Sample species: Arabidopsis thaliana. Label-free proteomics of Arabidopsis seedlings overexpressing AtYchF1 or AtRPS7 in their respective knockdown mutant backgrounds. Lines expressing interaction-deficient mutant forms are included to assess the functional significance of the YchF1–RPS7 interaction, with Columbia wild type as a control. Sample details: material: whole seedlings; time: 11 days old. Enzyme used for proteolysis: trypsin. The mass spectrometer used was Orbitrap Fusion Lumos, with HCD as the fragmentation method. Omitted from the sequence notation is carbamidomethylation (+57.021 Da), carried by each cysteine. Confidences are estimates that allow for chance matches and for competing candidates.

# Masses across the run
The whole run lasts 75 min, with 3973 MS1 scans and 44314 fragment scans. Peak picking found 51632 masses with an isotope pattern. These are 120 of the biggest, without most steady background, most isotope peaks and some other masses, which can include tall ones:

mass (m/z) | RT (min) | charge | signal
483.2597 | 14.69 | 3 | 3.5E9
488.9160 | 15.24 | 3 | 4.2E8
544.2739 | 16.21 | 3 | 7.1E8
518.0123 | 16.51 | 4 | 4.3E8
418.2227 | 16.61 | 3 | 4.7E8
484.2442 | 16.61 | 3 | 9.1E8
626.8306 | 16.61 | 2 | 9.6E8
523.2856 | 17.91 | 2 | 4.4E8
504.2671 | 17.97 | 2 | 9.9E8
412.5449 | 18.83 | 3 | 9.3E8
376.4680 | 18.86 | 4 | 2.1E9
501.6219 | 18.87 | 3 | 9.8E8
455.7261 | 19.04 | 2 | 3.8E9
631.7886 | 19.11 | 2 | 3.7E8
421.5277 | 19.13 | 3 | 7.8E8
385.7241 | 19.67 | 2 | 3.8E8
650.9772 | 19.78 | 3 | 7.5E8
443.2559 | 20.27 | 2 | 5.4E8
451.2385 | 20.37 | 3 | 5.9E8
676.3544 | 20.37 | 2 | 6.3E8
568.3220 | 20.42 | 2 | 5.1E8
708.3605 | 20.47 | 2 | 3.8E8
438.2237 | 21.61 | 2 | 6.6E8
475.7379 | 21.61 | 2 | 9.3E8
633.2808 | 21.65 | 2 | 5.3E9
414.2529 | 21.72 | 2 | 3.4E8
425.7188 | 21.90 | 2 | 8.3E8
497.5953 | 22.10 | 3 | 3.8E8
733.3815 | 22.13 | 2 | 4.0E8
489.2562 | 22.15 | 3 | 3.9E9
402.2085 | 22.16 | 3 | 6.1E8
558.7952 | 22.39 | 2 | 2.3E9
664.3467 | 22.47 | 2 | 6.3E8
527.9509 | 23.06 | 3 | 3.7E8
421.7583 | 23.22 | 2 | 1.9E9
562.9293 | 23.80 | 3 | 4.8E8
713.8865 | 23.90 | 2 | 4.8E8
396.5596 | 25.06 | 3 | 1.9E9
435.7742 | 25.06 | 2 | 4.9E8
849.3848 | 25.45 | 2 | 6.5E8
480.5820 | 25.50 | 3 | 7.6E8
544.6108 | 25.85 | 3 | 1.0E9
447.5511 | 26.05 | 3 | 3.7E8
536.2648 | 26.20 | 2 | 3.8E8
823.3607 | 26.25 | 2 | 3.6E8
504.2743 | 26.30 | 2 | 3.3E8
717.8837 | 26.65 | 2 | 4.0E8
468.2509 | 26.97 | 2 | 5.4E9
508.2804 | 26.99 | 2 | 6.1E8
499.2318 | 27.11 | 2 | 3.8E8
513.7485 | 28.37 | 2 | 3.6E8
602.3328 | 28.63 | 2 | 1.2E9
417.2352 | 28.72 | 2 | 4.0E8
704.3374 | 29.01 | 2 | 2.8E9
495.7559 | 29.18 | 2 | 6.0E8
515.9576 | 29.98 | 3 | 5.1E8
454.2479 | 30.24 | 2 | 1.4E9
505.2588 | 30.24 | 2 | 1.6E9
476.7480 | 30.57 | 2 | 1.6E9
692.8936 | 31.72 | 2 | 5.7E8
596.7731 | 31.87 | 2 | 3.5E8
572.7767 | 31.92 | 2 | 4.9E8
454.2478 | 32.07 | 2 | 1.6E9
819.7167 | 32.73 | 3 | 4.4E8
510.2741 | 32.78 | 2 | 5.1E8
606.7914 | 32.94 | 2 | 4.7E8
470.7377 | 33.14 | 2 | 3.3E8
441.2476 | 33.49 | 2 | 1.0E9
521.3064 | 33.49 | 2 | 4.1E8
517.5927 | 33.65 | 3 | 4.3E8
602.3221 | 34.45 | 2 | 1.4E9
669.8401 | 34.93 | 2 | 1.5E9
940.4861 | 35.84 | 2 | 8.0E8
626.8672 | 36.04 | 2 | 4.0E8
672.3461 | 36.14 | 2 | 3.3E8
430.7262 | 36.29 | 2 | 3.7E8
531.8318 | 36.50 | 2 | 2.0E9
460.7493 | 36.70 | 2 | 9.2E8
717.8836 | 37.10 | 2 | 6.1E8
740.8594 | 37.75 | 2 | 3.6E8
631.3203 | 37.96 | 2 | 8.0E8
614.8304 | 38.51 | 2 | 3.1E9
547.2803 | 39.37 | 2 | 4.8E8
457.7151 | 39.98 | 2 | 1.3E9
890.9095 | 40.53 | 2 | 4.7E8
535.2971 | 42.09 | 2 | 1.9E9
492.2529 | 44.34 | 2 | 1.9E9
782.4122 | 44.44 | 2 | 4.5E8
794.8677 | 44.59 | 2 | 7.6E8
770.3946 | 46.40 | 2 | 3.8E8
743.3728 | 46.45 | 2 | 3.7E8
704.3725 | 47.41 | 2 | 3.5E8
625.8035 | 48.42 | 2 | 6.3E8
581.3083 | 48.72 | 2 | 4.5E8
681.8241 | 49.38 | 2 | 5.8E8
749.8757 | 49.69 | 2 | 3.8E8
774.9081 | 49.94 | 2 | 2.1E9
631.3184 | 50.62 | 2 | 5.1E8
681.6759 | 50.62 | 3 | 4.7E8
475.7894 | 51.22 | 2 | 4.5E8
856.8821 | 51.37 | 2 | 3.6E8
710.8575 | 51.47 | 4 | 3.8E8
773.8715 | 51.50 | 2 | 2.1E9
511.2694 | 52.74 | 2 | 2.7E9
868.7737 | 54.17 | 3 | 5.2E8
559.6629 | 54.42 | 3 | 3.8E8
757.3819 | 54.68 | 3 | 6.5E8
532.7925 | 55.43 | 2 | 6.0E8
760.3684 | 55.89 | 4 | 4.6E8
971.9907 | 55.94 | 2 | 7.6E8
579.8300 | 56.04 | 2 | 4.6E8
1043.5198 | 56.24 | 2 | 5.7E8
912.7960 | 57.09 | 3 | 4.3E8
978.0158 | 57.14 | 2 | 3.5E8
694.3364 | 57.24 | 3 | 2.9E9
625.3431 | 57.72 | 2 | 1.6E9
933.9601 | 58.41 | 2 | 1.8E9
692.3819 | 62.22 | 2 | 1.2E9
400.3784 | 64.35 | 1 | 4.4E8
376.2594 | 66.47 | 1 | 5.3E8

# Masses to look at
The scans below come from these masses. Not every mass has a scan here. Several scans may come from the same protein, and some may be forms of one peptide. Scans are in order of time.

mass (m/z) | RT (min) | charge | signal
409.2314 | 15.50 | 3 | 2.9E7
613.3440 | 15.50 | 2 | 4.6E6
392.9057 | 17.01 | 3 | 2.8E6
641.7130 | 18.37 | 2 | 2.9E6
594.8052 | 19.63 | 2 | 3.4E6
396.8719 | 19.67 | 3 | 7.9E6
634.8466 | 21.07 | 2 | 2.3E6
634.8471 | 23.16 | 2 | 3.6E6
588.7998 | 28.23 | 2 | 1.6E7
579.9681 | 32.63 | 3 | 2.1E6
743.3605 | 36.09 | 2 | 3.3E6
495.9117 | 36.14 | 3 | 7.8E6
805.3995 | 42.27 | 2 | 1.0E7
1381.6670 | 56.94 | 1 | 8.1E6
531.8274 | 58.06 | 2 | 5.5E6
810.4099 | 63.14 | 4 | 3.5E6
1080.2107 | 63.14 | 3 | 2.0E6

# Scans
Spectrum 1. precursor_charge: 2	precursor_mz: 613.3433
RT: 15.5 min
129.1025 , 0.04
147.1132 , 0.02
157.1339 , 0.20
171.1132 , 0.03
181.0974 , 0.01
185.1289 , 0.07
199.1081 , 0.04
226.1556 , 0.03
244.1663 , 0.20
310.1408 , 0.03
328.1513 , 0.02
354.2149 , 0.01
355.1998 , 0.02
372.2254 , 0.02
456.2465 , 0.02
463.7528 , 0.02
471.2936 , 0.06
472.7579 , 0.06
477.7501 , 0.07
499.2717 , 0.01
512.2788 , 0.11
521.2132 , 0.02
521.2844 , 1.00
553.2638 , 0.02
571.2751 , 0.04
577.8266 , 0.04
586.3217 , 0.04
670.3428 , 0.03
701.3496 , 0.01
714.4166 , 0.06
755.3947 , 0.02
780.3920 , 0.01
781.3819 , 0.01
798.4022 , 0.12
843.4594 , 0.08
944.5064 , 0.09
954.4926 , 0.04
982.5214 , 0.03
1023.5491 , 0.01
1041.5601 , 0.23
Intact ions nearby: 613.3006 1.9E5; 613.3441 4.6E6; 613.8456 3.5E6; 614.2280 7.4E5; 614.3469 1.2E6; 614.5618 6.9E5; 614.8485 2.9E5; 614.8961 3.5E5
Best match: ALPTEKDVQPK (confident)
From: Large ribosomal subunit protein eL20y (RPL18AB, P51418)
Assignments:
| m/z | ion |
|---|---|
| 147.1132 | y1 +K |
| 244.1663 | y2 +P |
| 372.2254 | y3 +Q |
| 471.2936 | y4 +V |
| 586.3217 | y5 +D |
| 714.4166 | y6 +K |
| 843.4594 | y7 +E |
| 944.5064 | y8 +T |
| 472.7579 | y8^2 |
| 1041.5601 | y9 +P |
| 521.2844 | y9^2 |
| 577.8266 | y10^2 +L |
| 185.1289 | b2 +AL |
| 755.3947 | b7 |
| 982.5214 | b9 +VQ |
| 129.1025 | y1-H2O |
| 226.1556 | y2-H2O |
| 354.2149 | y3-H2O |
| 355.1998 | y3-NH3 |
| 463.7528 | y8-H2O^2 |
| 1023.5491 | y9-H2O |
| 157.1339 | a2 |
| 171.1132 | int(PT-CO) |
| 181.0974 | int(PT-H2O) |
| 199.1081 | int(PT) |
| 310.1408 | int(PTE-H2O) |
| 328.1513 | int(PTE) |
| 456.2465 | int(PTEK) |
| 571.2751 | int(PTEKD) |
| 670.3428 | int(PTEKDV) |

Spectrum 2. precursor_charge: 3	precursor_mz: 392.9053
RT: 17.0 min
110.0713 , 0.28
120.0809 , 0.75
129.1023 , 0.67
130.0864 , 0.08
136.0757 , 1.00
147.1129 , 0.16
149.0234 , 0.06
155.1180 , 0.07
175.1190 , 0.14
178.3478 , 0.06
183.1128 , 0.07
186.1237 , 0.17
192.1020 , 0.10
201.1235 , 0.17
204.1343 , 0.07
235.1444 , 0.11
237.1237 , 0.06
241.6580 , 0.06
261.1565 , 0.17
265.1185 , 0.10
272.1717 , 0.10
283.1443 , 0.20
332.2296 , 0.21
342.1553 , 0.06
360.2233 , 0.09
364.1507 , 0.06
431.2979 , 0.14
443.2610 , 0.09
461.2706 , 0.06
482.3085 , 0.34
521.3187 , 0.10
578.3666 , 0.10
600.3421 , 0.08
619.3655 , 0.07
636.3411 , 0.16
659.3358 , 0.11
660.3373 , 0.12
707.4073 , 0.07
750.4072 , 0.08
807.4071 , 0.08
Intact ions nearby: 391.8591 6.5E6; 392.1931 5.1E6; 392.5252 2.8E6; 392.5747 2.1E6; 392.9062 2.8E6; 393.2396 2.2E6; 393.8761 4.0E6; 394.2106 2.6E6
Best match: LKDIEFVGKK (confident)
From: Obg-like ATPase 1 (YchF1, Q9SA73)
Assignments:
| m/z | ion |
|---|---|
| 147.1129 | y1 +K |
| 332.2296 | y3 +GK |
| 431.2979 | y4 +V |
| 578.3666 | y5 +F |
| 707.4073 | y6 +E |
| 129.1023 | y1-H2O |
| 130.0864 | y1-NH3 |
| 120.0809 | immonium F |

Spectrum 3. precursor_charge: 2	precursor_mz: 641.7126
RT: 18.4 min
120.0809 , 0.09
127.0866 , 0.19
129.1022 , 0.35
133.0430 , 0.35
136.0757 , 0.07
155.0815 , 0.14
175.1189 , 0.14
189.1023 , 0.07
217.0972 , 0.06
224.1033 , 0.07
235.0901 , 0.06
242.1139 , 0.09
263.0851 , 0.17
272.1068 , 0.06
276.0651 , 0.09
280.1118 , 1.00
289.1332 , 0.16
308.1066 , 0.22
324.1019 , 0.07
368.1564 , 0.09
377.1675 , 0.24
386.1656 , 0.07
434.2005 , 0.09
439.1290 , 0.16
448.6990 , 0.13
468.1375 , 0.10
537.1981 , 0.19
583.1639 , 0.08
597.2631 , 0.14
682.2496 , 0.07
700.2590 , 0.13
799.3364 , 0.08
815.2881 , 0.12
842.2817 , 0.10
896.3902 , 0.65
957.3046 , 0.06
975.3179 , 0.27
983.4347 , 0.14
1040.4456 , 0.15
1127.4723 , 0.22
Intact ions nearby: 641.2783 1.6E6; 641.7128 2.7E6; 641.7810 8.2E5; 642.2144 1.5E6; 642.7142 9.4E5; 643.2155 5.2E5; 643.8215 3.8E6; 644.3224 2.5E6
Best match: CFCDYCKDD (confident)
From: Defensin-like protein 197 (ATTI6, O22869)
Assignments:
| m/z | ion |
|---|---|
| 377.1675 | y3 +KDD |
| 537.1981 | y4 +C |
| 700.2590 | y5 +Y |
| 815.2881 | y6 +D |
| 975.3179 | y7 +C |
| 308.1066 | b2 +CF |
| 468.1375 | b3 +C |
| 583.1639 | b4 +D |
| 682.2496 | y5-H2O |
| 957.3046 | y7-H2O |
| 133.0430 | a1 |
| 280.1118 | a2 |
| 276.0651 | int(CD) |
| 289.1332 | int(CK) |
| 324.1019 | int(YC) |
| 439.1290 | int(CDY) |
| 120.0809 | immonium F |
| 136.0757 | immonium Y |

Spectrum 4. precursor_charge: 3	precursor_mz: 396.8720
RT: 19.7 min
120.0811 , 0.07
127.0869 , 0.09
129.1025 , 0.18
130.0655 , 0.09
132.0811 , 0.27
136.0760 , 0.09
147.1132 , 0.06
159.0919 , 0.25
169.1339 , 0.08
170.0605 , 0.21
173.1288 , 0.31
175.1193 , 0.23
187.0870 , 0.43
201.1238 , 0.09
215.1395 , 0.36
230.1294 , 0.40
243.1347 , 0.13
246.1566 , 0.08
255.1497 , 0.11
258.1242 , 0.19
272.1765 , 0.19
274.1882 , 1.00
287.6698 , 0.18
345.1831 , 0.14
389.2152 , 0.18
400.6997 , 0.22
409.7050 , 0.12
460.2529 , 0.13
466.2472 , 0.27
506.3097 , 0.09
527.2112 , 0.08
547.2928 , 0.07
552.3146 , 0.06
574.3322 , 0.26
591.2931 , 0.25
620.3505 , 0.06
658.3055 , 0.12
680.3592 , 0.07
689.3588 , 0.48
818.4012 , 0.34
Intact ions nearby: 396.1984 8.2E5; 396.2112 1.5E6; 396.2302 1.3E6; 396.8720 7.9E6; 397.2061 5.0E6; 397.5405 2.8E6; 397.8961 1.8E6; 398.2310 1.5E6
Best match: AWLEDGKDVR (confident)
From: Obg-like ATPase 1 (YchF1, Q9SA73)
Assignments:
| m/z | ion |
|---|---|
| 175.1193 | y1 +R |
| 274.1882 | y2 +V |
| 389.2152 | y3 +D |
| 574.3322 | y5 +GK |
| 287.6698 | y5^2 |
| 689.3588 | y6 +D |
| 345.1831 | y6^2 |
| 818.4012 | y7 +E |
| 409.7050 | y7^2 |
| 466.2472 | y8^2 +L |
| 258.1242 | b2 +AW |
| 400.6997 | b7^2 |
| 230.1294 | a2 |
| 215.1395 | int(LE-CO) |
| 243.1347 | int(LE) |
| 159.0919 | immonium W |

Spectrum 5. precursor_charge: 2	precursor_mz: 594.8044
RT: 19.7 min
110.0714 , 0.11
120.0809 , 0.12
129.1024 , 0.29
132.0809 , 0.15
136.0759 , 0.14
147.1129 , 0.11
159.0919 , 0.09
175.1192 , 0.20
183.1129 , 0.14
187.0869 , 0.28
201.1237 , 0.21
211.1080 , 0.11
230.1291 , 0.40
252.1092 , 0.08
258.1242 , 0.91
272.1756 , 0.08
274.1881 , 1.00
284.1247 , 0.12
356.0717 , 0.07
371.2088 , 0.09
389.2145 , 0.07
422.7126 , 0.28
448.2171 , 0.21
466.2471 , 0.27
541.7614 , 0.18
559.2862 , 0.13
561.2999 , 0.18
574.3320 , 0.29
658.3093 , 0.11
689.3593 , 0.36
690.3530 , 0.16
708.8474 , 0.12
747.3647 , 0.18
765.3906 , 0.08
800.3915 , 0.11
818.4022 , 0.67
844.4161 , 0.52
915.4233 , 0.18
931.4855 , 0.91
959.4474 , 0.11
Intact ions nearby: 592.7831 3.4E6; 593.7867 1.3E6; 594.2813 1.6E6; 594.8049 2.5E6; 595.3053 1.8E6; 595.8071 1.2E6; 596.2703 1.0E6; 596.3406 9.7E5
Same neutral mass as scan 4, in a different charge state and at about the same time. The peaks in common include scan 4's b2, y1, y2, y3, y5, y6, y7 and y8^2.
Best match: AWLEDGKDVR (confident)
From: Obg-like ATPase 1 (YchF1, Q9SA73)
Assignments:
| m/z | ion |
|---|---|
| 175.1192 | y1 +R |
| 274.1881 | y2 +V |
| 389.2145 | y3 +D |
| 574.3320 | y5 +GK |
| 689.3593 | y6 +D |
| 818.4022 | y7 +E |
| 931.4855 | y8 +L |
| 466.2471 | y8^2 |
| 559.2862 | y9^2 +W |
| 258.1242 | b2 +AW |
| 371.2088 | b3 +L |
| 800.3915 | b7 |
| 915.4233 | b8 +D |
| 230.1291 | a2 |
| 159.0919 | immonium W |
Likely co-fragmented peptide: EVDPGEIGSER (2+, m/z 594.28): y4 448.2171, y5 561.2999, y7 747.3647, y8 844.4161, y9 959.4474

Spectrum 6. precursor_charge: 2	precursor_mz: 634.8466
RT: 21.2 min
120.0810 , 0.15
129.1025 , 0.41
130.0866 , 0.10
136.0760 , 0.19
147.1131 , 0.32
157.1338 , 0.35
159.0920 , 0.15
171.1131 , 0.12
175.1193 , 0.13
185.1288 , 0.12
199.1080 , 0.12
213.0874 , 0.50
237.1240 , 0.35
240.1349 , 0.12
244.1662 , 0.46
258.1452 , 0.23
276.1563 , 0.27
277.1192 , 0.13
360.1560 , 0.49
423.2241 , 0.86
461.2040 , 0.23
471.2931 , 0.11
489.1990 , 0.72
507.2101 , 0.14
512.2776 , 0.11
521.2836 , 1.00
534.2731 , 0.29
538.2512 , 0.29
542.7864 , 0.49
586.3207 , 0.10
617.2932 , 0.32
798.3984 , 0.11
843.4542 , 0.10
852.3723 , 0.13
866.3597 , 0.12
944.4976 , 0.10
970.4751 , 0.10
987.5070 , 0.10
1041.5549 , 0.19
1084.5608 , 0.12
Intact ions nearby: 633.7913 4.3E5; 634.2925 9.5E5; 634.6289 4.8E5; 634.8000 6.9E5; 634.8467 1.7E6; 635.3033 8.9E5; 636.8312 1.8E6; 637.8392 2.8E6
Against scan 1, the neutral mass is about 43.01 Da heavier. Recurring here: scan 1's y1, y2, y4, y5, y7, y8, y9 and y9^2. Shifted by that mass: scan 1's b7 to 798.3984.
Best match: [+43.0058]-ALPTEKDVQPK (likely) or ALPTEK[+43.0058]DVQPK (unlikely)
From: Large ribosomal subunit protein eL20y (RPL18AB, P51418), if the peptide is right
Assignments (top candidate):
| m/z | ion |
|---|---|
| 147.1131 | y1 +K |
| 244.1662 | y2 +P |
| 471.2931 | y4 +VQ |
| 586.3207 | y5 +D |
| 843.4542 | y7 +EK |
| 944.4976 | y8 +T |
| 1041.5549 | y9 +P |
| 521.2836 | y9^2 |
| 798.3984 | b7 |
| 129.1025 | y1-H2O |
| 130.0866 | y1-NH3 |
| 512.2776 | y9-H2O^2 |

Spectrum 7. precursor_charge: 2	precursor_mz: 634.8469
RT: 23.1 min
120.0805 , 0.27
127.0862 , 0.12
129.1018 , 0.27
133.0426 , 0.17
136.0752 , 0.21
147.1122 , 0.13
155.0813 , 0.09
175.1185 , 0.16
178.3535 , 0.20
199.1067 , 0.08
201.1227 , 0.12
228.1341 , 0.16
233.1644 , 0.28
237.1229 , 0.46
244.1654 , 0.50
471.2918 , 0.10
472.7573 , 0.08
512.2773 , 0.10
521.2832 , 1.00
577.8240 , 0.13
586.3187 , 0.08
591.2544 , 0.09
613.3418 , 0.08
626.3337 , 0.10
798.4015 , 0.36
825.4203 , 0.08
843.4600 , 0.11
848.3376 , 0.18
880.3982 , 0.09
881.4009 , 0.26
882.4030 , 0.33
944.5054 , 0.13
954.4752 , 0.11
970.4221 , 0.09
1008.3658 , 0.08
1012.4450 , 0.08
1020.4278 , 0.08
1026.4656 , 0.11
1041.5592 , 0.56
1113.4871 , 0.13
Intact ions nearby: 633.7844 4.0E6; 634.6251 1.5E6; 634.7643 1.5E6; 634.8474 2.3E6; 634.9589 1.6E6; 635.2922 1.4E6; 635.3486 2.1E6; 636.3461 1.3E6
Compared with scan 1, the neutral mass is about 43.01 Da heavier. The peaks in common include scan 1's y4, y5, y7, y8, y8^2, y9, y9^2 and y10^2. Shifted by that mass: scan 1's b2 to 228.1341, b7 to 798.4015.
Best match: [+43.0058]-ALPTEKDVQPK (probable)
From: Large ribosomal subunit protein eL20y (RPL18AB, P51418)
Assignments:
| m/z | ion |
|---|---|
| 147.1122 | y1 +K |
| 244.1654 | y2 +P |
| 471.2918 | y4 +VQ |
| 586.3187 | y5 +D |
| 843.4600 | y7 +EK |
| 944.5054 | y8 +T |
| 472.7573 | y8^2 |
| 1041.5592 | y9 +P |
| 521.2832 | y9^2 |
| 577.8240 | y10^2 +L |
| 228.1341 | b2 +[+43.0058]-AL |
| 798.4015 | b7 |
| 129.1018 | y1-H2O |
| 512.2773 | y9-H2O^2 |
| 626.3337 | parent-NH3^2 |
| 199.1067 | int(PT) |

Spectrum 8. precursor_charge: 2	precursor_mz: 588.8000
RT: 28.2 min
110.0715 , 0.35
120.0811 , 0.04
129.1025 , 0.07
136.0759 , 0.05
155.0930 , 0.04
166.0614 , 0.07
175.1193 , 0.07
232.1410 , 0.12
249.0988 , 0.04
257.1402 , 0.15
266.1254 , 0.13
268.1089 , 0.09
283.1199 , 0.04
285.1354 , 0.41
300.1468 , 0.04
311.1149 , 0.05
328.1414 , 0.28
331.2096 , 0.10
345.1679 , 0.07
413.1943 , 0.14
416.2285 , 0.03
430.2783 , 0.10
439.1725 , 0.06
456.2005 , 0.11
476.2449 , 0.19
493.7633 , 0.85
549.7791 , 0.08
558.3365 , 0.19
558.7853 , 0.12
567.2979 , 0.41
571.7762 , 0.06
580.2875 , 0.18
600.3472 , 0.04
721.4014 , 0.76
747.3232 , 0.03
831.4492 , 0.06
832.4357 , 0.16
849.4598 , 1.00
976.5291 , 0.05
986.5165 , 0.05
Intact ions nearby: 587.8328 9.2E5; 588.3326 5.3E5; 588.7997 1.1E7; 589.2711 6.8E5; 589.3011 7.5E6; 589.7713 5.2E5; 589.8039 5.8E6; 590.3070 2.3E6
Best match: [+43.0058]-FHQYQVVGR (probable)
From: Large ribosomal subunit protein eL20y (RPL18AB, P51418) (or a close relative)
Assignments:
| m/z | ion |
|---|---|
| 175.1193 | y1 +R |
| 232.1410 | y2 +G |
| 331.2096 | y3 +V |
| 430.2783 | y4 +V |
| 558.3365 | y5 +Q |
| 721.4014 | y6 +Y |
| 849.4598 | y7 +Q |
| 986.5165 | y8 +H |
| 493.7633 | y8^2 |
| 328.1414 | b2 +[+43.0058]-FH |
| 456.2005 | b3 +Q |
| 747.3232 | b5 +YQ |
| 832.4357 | y7-NH3 |
| 439.1725 | b3-NH3 |
| 300.1468 | a2 |
| 580.2875 | parent-NH3^2 |
| 266.1254 | int(HQ) |
| 110.0715 | immonium H |
| 120.0811 | immonium F |
| 136.0759 | immonium Y |

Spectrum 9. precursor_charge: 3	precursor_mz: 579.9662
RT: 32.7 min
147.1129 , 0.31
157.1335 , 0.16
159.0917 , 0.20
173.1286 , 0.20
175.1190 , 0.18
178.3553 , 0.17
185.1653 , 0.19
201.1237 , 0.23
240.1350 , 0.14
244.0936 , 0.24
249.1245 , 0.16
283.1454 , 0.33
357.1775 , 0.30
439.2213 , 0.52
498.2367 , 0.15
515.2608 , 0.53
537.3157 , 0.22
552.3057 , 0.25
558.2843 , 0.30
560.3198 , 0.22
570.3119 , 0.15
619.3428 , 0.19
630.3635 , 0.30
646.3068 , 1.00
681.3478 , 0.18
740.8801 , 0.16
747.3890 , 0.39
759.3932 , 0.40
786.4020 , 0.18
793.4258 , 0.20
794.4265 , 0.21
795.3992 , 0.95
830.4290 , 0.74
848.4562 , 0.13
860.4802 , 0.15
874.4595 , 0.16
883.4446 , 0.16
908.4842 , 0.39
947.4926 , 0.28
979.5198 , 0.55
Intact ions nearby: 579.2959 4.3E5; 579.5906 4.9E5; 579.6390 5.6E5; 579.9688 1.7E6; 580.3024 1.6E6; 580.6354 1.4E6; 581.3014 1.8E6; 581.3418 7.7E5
Best match: KSNGQMLAINEIYEK (confident)
From: Large ribosomal subunit protein eL20y (RPL18AB, P51418)
Assignments:
| m/z | ion |
|---|---|
| 147.1129 | y1 +K |
| 439.2213 | y3 +YE |
| 552.3057 | y4 +I |
| 681.3478 | y5 +E |
| 795.3992 | y6 +N |
| 908.4842 | y7 +I |
| 979.5198 | y8 +A |
| 515.2608 | b5 |
| 646.3068 | b6 +M |
| 759.3932 | b7 +L |
| 830.4290 | b8 +A |
| 498.2367 | b5-NH3 |
| 249.1245 | b5-H2O^2 |
| 244.0936 | int(NE) |

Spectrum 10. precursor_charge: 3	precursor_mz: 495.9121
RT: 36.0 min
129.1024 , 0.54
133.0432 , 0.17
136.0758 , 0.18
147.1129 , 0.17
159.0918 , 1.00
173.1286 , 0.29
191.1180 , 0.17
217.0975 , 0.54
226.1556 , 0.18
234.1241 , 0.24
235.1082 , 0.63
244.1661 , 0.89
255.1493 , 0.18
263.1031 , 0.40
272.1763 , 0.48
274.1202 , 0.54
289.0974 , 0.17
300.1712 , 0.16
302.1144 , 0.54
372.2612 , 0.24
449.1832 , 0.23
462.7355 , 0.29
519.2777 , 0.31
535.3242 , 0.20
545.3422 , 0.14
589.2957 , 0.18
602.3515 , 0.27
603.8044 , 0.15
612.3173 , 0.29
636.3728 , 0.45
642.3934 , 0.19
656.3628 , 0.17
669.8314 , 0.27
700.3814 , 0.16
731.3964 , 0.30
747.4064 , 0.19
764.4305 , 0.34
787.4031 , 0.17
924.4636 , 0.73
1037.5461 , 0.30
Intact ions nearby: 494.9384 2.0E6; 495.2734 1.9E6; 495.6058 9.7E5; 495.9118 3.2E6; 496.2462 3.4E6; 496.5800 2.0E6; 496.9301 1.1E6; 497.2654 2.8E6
Best match: FDWLCQTYKPK (confident)
From: Obg-like ATPase 1 (YchF1, Q9SA73)
Assignments:
| m/z | ion |
|---|---|
| 147.1129 | y1 +K |
| 244.1661 | y2 +P |
| 372.2612 | y3 +K |
| 535.3242 | y4 +Y |
| 636.3728 | y5 +T |
| 764.4305 | y6 +Q |
| 924.4636 | y7 +C |
| 462.7355 | y7^2 |
| 1037.5461 | y8 +L |
| 519.2777 | y8^2 |
| 612.3173 | y9^2 +W |
| 669.8314 | y10^2 +D |
| 263.1031 | b2 +FD |
| 449.1832 | b3 +W |
| 129.1024 | y1-H2O |
| 226.1556 | y2-H2O |
| 747.4064 | y6-NH3 |
| 603.8044 | y9-NH3^2 |
| 235.1082 | a2 |
| 272.1763 | int(WL-CO) |
| 274.1202 | int(LC) |
| 289.0974 | int(CQ) |
| 300.1712 | int(WL) |
| 302.1144 | int(DW) |
| 133.0432 | immonium C(cam) |
| 136.0758 | immonium Y |
| 159.0918 | immonium W |

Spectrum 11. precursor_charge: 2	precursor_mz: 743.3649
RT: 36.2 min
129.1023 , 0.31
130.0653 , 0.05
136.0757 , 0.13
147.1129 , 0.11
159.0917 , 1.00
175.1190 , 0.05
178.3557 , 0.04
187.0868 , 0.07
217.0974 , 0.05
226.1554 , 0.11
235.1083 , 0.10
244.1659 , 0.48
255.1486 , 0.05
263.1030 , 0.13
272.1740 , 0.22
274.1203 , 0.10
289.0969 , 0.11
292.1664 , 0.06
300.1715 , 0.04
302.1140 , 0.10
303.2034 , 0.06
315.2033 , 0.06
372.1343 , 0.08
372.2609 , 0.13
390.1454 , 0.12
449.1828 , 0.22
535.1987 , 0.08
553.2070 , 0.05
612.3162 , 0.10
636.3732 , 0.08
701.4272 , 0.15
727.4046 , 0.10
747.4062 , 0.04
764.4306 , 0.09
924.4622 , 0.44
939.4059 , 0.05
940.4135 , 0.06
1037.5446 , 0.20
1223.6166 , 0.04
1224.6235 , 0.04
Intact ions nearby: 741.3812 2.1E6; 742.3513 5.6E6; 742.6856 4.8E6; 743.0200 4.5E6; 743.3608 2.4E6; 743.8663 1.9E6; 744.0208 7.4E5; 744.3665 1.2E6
Same neutral mass as scan 10, at another charge and at about the same time. Recurring here: that scan's y1, y2, y3, y5, y6, y7, y8 and y9^2.
Best match: FDWLCQTYKPK (confident)
From: Obg-like ATPase 1 (YchF1, Q9SA73)
Assignments:
| m/z | ion |
|---|---|
| 147.1129 | y1 +K |
| 244.1659 | y2 +P |
| 372.2609 | y3 +K |
| 636.3732 | y5 +TY |
| 764.4306 | y6 +Q |
| 924.4622 | y7 +C |
| 1037.5446 | y8 +L |
| 1223.6166 | y9 +W |
| 612.3162 | y9^2 |
| 263.1030 | b2 +FD |
| 449.1828 | b3 +W |
| 129.1023 | y1-H2O |
| 226.1554 | y2-H2O |
| 747.4062 | y6-NH3 |
| 235.1083 | a2 |
| 272.1740 | int(WL-CO) |
| 274.1203 | int(LC) |
| 289.0969 | int(CQ) |
| 292.1664 | int(YK) |
| 300.1715 | int(WL) |
| 302.1140 | int(DW) |
| 372.1343 | int(CQT-H2O) |
| 390.1454 | int(CQT) |
| 553.2070 | int(CQTY) |
| 136.0757 | immonium Y |
| 159.0917 | immonium W |
| 1224.6235 | y9 M+1 |

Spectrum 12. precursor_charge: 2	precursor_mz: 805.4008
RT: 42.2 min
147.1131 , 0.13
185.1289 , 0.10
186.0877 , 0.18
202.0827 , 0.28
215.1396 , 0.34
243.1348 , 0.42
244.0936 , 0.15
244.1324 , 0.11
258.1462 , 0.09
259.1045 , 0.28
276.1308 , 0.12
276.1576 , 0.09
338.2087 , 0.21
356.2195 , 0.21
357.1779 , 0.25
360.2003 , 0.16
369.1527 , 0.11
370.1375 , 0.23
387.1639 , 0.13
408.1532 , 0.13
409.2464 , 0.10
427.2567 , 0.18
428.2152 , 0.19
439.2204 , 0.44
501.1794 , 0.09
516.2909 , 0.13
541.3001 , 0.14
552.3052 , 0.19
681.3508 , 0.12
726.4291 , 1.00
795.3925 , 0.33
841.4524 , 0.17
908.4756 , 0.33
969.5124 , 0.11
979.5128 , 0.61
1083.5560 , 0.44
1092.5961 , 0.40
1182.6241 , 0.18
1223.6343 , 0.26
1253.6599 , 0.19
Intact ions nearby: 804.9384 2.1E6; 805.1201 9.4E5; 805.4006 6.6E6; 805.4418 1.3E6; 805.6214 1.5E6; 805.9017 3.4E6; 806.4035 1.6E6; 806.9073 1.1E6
Compared with scan 9, this peptide measures about 128.09 Da lighter. The peaks in common include scan 9's y1, y3, y4, y5, y6, y7 and y8. Shifted by that mass: that scan's b5 to 387.1639 (b4 here).
Best match: SNGQMLAINEIYEK (confident)
From: Large ribosomal subunit protein eL20y (RPL18AB, P51418)
Assignments:
| m/z | ion |
|---|---|
| 147.1131 | y1 +K |
| 276.1576 | y2 +E |
| 439.2204 | y3 +Y |
| 552.3052 | y4 +I |
| 681.3508 | y5 +E |
| 795.3925 | y6 +N |
| 908.4756 | y7 +I |
| 979.5128 | y8 +A |
| 1092.5961 | y9 +L |
| 1223.6343 | y10 +M |
| 202.0827 | b2 +SN |
| 259.1045 | b3 +G |
| 387.1639 | b4 +Q |
| 258.1462 | y2-H2O |
| 369.1527 | b4-H2O |
| 370.1375 | b4-NH3 |
| 501.1794 | b5-NH3 |
| 185.1289 | int(LA) |
| 186.0877 | int(GQ) |
| 244.0936 | int(NE) |
| 357.1779 | int(INE) |
| 428.2152 | int(AINE) |
Likely co-fragmented peptide: EIIAVNQDPLGVQGR (2+, m/z 804.94): b2 243.1348, b3 356.2195, y3 360.2003, b4 427.2567, y5 516.2909, y7 726.4291, y8 841.4524, y9 969.5124, y10 1083.5560, y11 1182.6241, y12 1253.6599

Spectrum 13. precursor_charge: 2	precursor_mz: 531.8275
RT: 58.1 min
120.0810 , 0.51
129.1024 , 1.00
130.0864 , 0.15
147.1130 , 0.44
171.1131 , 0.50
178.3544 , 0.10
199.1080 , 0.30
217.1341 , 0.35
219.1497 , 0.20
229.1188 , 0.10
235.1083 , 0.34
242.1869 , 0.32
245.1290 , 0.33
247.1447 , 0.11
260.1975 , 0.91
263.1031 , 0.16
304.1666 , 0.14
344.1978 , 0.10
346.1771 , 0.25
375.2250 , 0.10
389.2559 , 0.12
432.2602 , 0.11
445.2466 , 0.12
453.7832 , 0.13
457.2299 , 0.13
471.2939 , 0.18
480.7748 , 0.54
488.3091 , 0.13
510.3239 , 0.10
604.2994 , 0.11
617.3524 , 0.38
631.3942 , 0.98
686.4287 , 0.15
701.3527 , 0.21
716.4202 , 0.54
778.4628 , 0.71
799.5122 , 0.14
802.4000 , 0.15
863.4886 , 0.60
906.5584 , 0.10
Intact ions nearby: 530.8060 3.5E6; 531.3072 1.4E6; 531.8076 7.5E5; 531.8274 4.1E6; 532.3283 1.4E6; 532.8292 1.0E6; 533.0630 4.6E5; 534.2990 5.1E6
Best match: [+43.0058]-IKFPLVFR (possible)
From: Large ribosomal subunit protein eL20y (RPL18AB, P51418) (or a close relative), if the peptide is right
Assignments:
| m/z | ion |
|---|---|
| 631.3942 | y5 |
| 778.4628 | y6 +F |
| 906.5584 | y7 +K |
| 453.7832 | y7^2 |
| 432.2602 | b3 +[+43.0058]-IKF |
| 129.1024 | a1 |
| 120.0810 | immonium F |

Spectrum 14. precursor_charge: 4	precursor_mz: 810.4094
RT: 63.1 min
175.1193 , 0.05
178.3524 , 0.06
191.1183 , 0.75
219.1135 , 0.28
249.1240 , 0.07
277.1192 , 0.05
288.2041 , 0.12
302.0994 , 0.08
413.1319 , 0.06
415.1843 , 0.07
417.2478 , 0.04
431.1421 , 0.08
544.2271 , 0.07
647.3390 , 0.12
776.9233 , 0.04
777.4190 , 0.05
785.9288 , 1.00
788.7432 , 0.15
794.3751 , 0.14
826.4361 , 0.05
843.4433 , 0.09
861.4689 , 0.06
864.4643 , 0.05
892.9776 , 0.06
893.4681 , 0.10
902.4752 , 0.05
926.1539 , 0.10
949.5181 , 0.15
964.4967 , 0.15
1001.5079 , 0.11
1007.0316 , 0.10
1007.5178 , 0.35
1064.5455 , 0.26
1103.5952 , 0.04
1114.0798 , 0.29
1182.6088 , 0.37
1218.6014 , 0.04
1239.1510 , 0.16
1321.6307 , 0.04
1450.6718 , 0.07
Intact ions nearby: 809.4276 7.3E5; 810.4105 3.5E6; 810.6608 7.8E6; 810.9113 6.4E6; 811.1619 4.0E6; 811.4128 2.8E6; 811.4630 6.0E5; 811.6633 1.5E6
Best match: AFEDADIIHVDDIVDPVRDLETITEELR (confident)
From: Obg-like ATPase 1 (YchF1, Q9SA73)
Assignments:
| m/z | ion |
|---|---|
| 175.1193 | y1 +R |
| 288.2041 | y2 +L |
| 417.2478 | y3 +E |
| 647.3390 | y5 +TE |
| 861.4689 | y7 +TI |
| 1103.5952 | y9 +LE |
| 785.9288 | y13^2 |
| 843.4433 | y14^2 +D |
| 892.9776 | y15^2 +V |
| 949.5181 | y16^2 +I |
| 1007.0316 | y17^2 +D |
| 1064.5455 | y18^2 +D |
| 1114.0798 | y19^2 +V |
| 1182.6088 | y20^2 +H |
| 788.7432 | y20^3 |
| 1239.1510 | y21^2 +I |
| 826.4361 | y21^3 |
| 902.4752 | y23^3 +DI |
| 926.1539 | y24^3 +A |
| 964.4967 | y25^3 +D |
| 1007.5178 | y26^3 +E |
| 219.1135 | b2 +AF |
| 776.9233 | y13-H2O^2 |
| 777.4190 | y13-NH3^2 |
| 191.1183 | a2 |
| 249.1240 | int(FE-CO) |
| 277.1192 | int(FE) |
| 302.0994 | int(DAD) |
| 415.1843 | int(DADI) |
| 431.1421 | int(EDAD) |

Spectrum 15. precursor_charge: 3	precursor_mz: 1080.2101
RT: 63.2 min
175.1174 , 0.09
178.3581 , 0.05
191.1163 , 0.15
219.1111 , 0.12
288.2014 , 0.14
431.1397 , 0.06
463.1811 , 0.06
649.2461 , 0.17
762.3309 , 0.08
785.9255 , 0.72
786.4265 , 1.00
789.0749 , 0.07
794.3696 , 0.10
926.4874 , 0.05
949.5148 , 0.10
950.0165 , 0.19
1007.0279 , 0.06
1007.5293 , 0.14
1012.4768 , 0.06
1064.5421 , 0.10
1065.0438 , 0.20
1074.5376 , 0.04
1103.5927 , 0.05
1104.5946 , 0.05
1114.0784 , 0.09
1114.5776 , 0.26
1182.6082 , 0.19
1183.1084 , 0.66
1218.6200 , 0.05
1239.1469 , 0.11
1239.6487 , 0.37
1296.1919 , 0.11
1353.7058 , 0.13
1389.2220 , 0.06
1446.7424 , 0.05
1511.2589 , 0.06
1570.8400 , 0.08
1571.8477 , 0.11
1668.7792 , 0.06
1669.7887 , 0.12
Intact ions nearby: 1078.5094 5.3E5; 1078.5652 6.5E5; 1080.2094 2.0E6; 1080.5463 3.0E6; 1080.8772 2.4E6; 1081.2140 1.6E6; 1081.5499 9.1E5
Same neutral mass as scan 14, in a different charge state and at about the same time. Shared peaks include that scan's y9, y13^2, y16^2, y17^2, y18^2, y19^2, y20^2 and y21^2.
Best match: AFEDADIIHVDDIVDPVRDLETITEELR (confident)
From: Obg-like ATPase 1 (YchF1, Q9SA73)
Assignments:
| m/z | ion |
|---|---|
| 175.1174 | y1 +R |
| 288.2014 | y2 +L |
| 1103.5927 | y9 |
| 1218.6200 | y10 +D |
| 1570.8400 | y13 +PVR |
| 785.9255 | y13^2 |
| 949.5148 | y16^2 +IVD |
| 1007.0279 | y17^2 +D |
| 1064.5421 | y18^2 +D |
| 1114.0784 | y19^2 +V |
| 1182.6082 | y20^2 +H |
| 1239.1469 | y21^2 +I |
| 219.1111 | b2 +AF |
| 463.1811 | b4 +ED |
| 649.2461 | b6 +AD |
| 762.3309 | b7 +I |
| 1012.4768 | b9 +IH |
| 1668.7792 | b15 |
| 191.1163 | a2 |
| 1074.5376 | parent-NH3^3 |
| 431.1397 | int(EDAD) |
| 786.4265 | y13^2 M+1 |
| 950.0165 | y16^2 M+1 |
| 1007.5293 | y17^2 M+1 |
| 1065.0438 | y18^2 M+1 |
| 1104.5946 | y9 M+1 |
| 1571.8477 | y13 M+1 |
| 1669.7887 | b15 M+1 |

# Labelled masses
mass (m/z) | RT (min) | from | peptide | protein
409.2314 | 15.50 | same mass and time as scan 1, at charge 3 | ALPTEKDVQPK | RPL18AB
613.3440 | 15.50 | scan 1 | ALPTEKDVQPK | RPL18AB
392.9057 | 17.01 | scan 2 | LKDIEFVGKK | YchF1
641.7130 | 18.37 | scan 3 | CFCDYCKDD | ATTI6
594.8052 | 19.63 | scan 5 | AWLEDGKDVR | YchF1
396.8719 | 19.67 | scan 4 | AWLEDGKDVR | YchF1
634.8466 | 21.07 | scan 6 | [+43.0058]-ALPTEKDVQPK (uncertain) | RPL18AB, if the peptide is right
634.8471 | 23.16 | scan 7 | [+43.0058]-ALPTEKDVQPK | RPL18AB
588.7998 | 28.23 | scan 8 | [+43.0058]-FHQYQVVGR | RPL18AB (or a close relative)
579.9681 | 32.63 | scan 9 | KSNGQMLAINEIYEK | RPL18AB
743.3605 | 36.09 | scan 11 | FDWLCQTYKPK | YchF1
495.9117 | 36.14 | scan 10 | FDWLCQTYKPK | YchF1
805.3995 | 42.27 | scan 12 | SNGQMLAINEIYEK | RPL18AB
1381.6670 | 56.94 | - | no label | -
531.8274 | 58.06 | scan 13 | [+43.0058]-IKFPLVFR (only a guess) | RPL18AB (or a close relative), if the peptide is right
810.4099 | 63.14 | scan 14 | AFEDADIIHVDDIVDPVRDLETITEELR | YchF1
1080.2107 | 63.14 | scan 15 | AFEDADIIHVDDIVDPVRDLETITEELR | YchF1

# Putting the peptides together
- Scans 1, 7, 8, 9 and 12: 4 peptides of Large ribosomal subunit protein eL20y (RPL18AB, P51418). These scans cover residues 6-25 and 55-69 of its 178 residues. 1 of the peptides could also come from a close relative. Scans 6 and 13 may belong here too.
- Scans 2, 4, 5, 10, 11, 14 and 15: 4 peptides of Obg-like ATPase 1 (YchF1, Q9SA73). These scans cover residues 73-83, 128-165 and 193-202 of its 394 residues.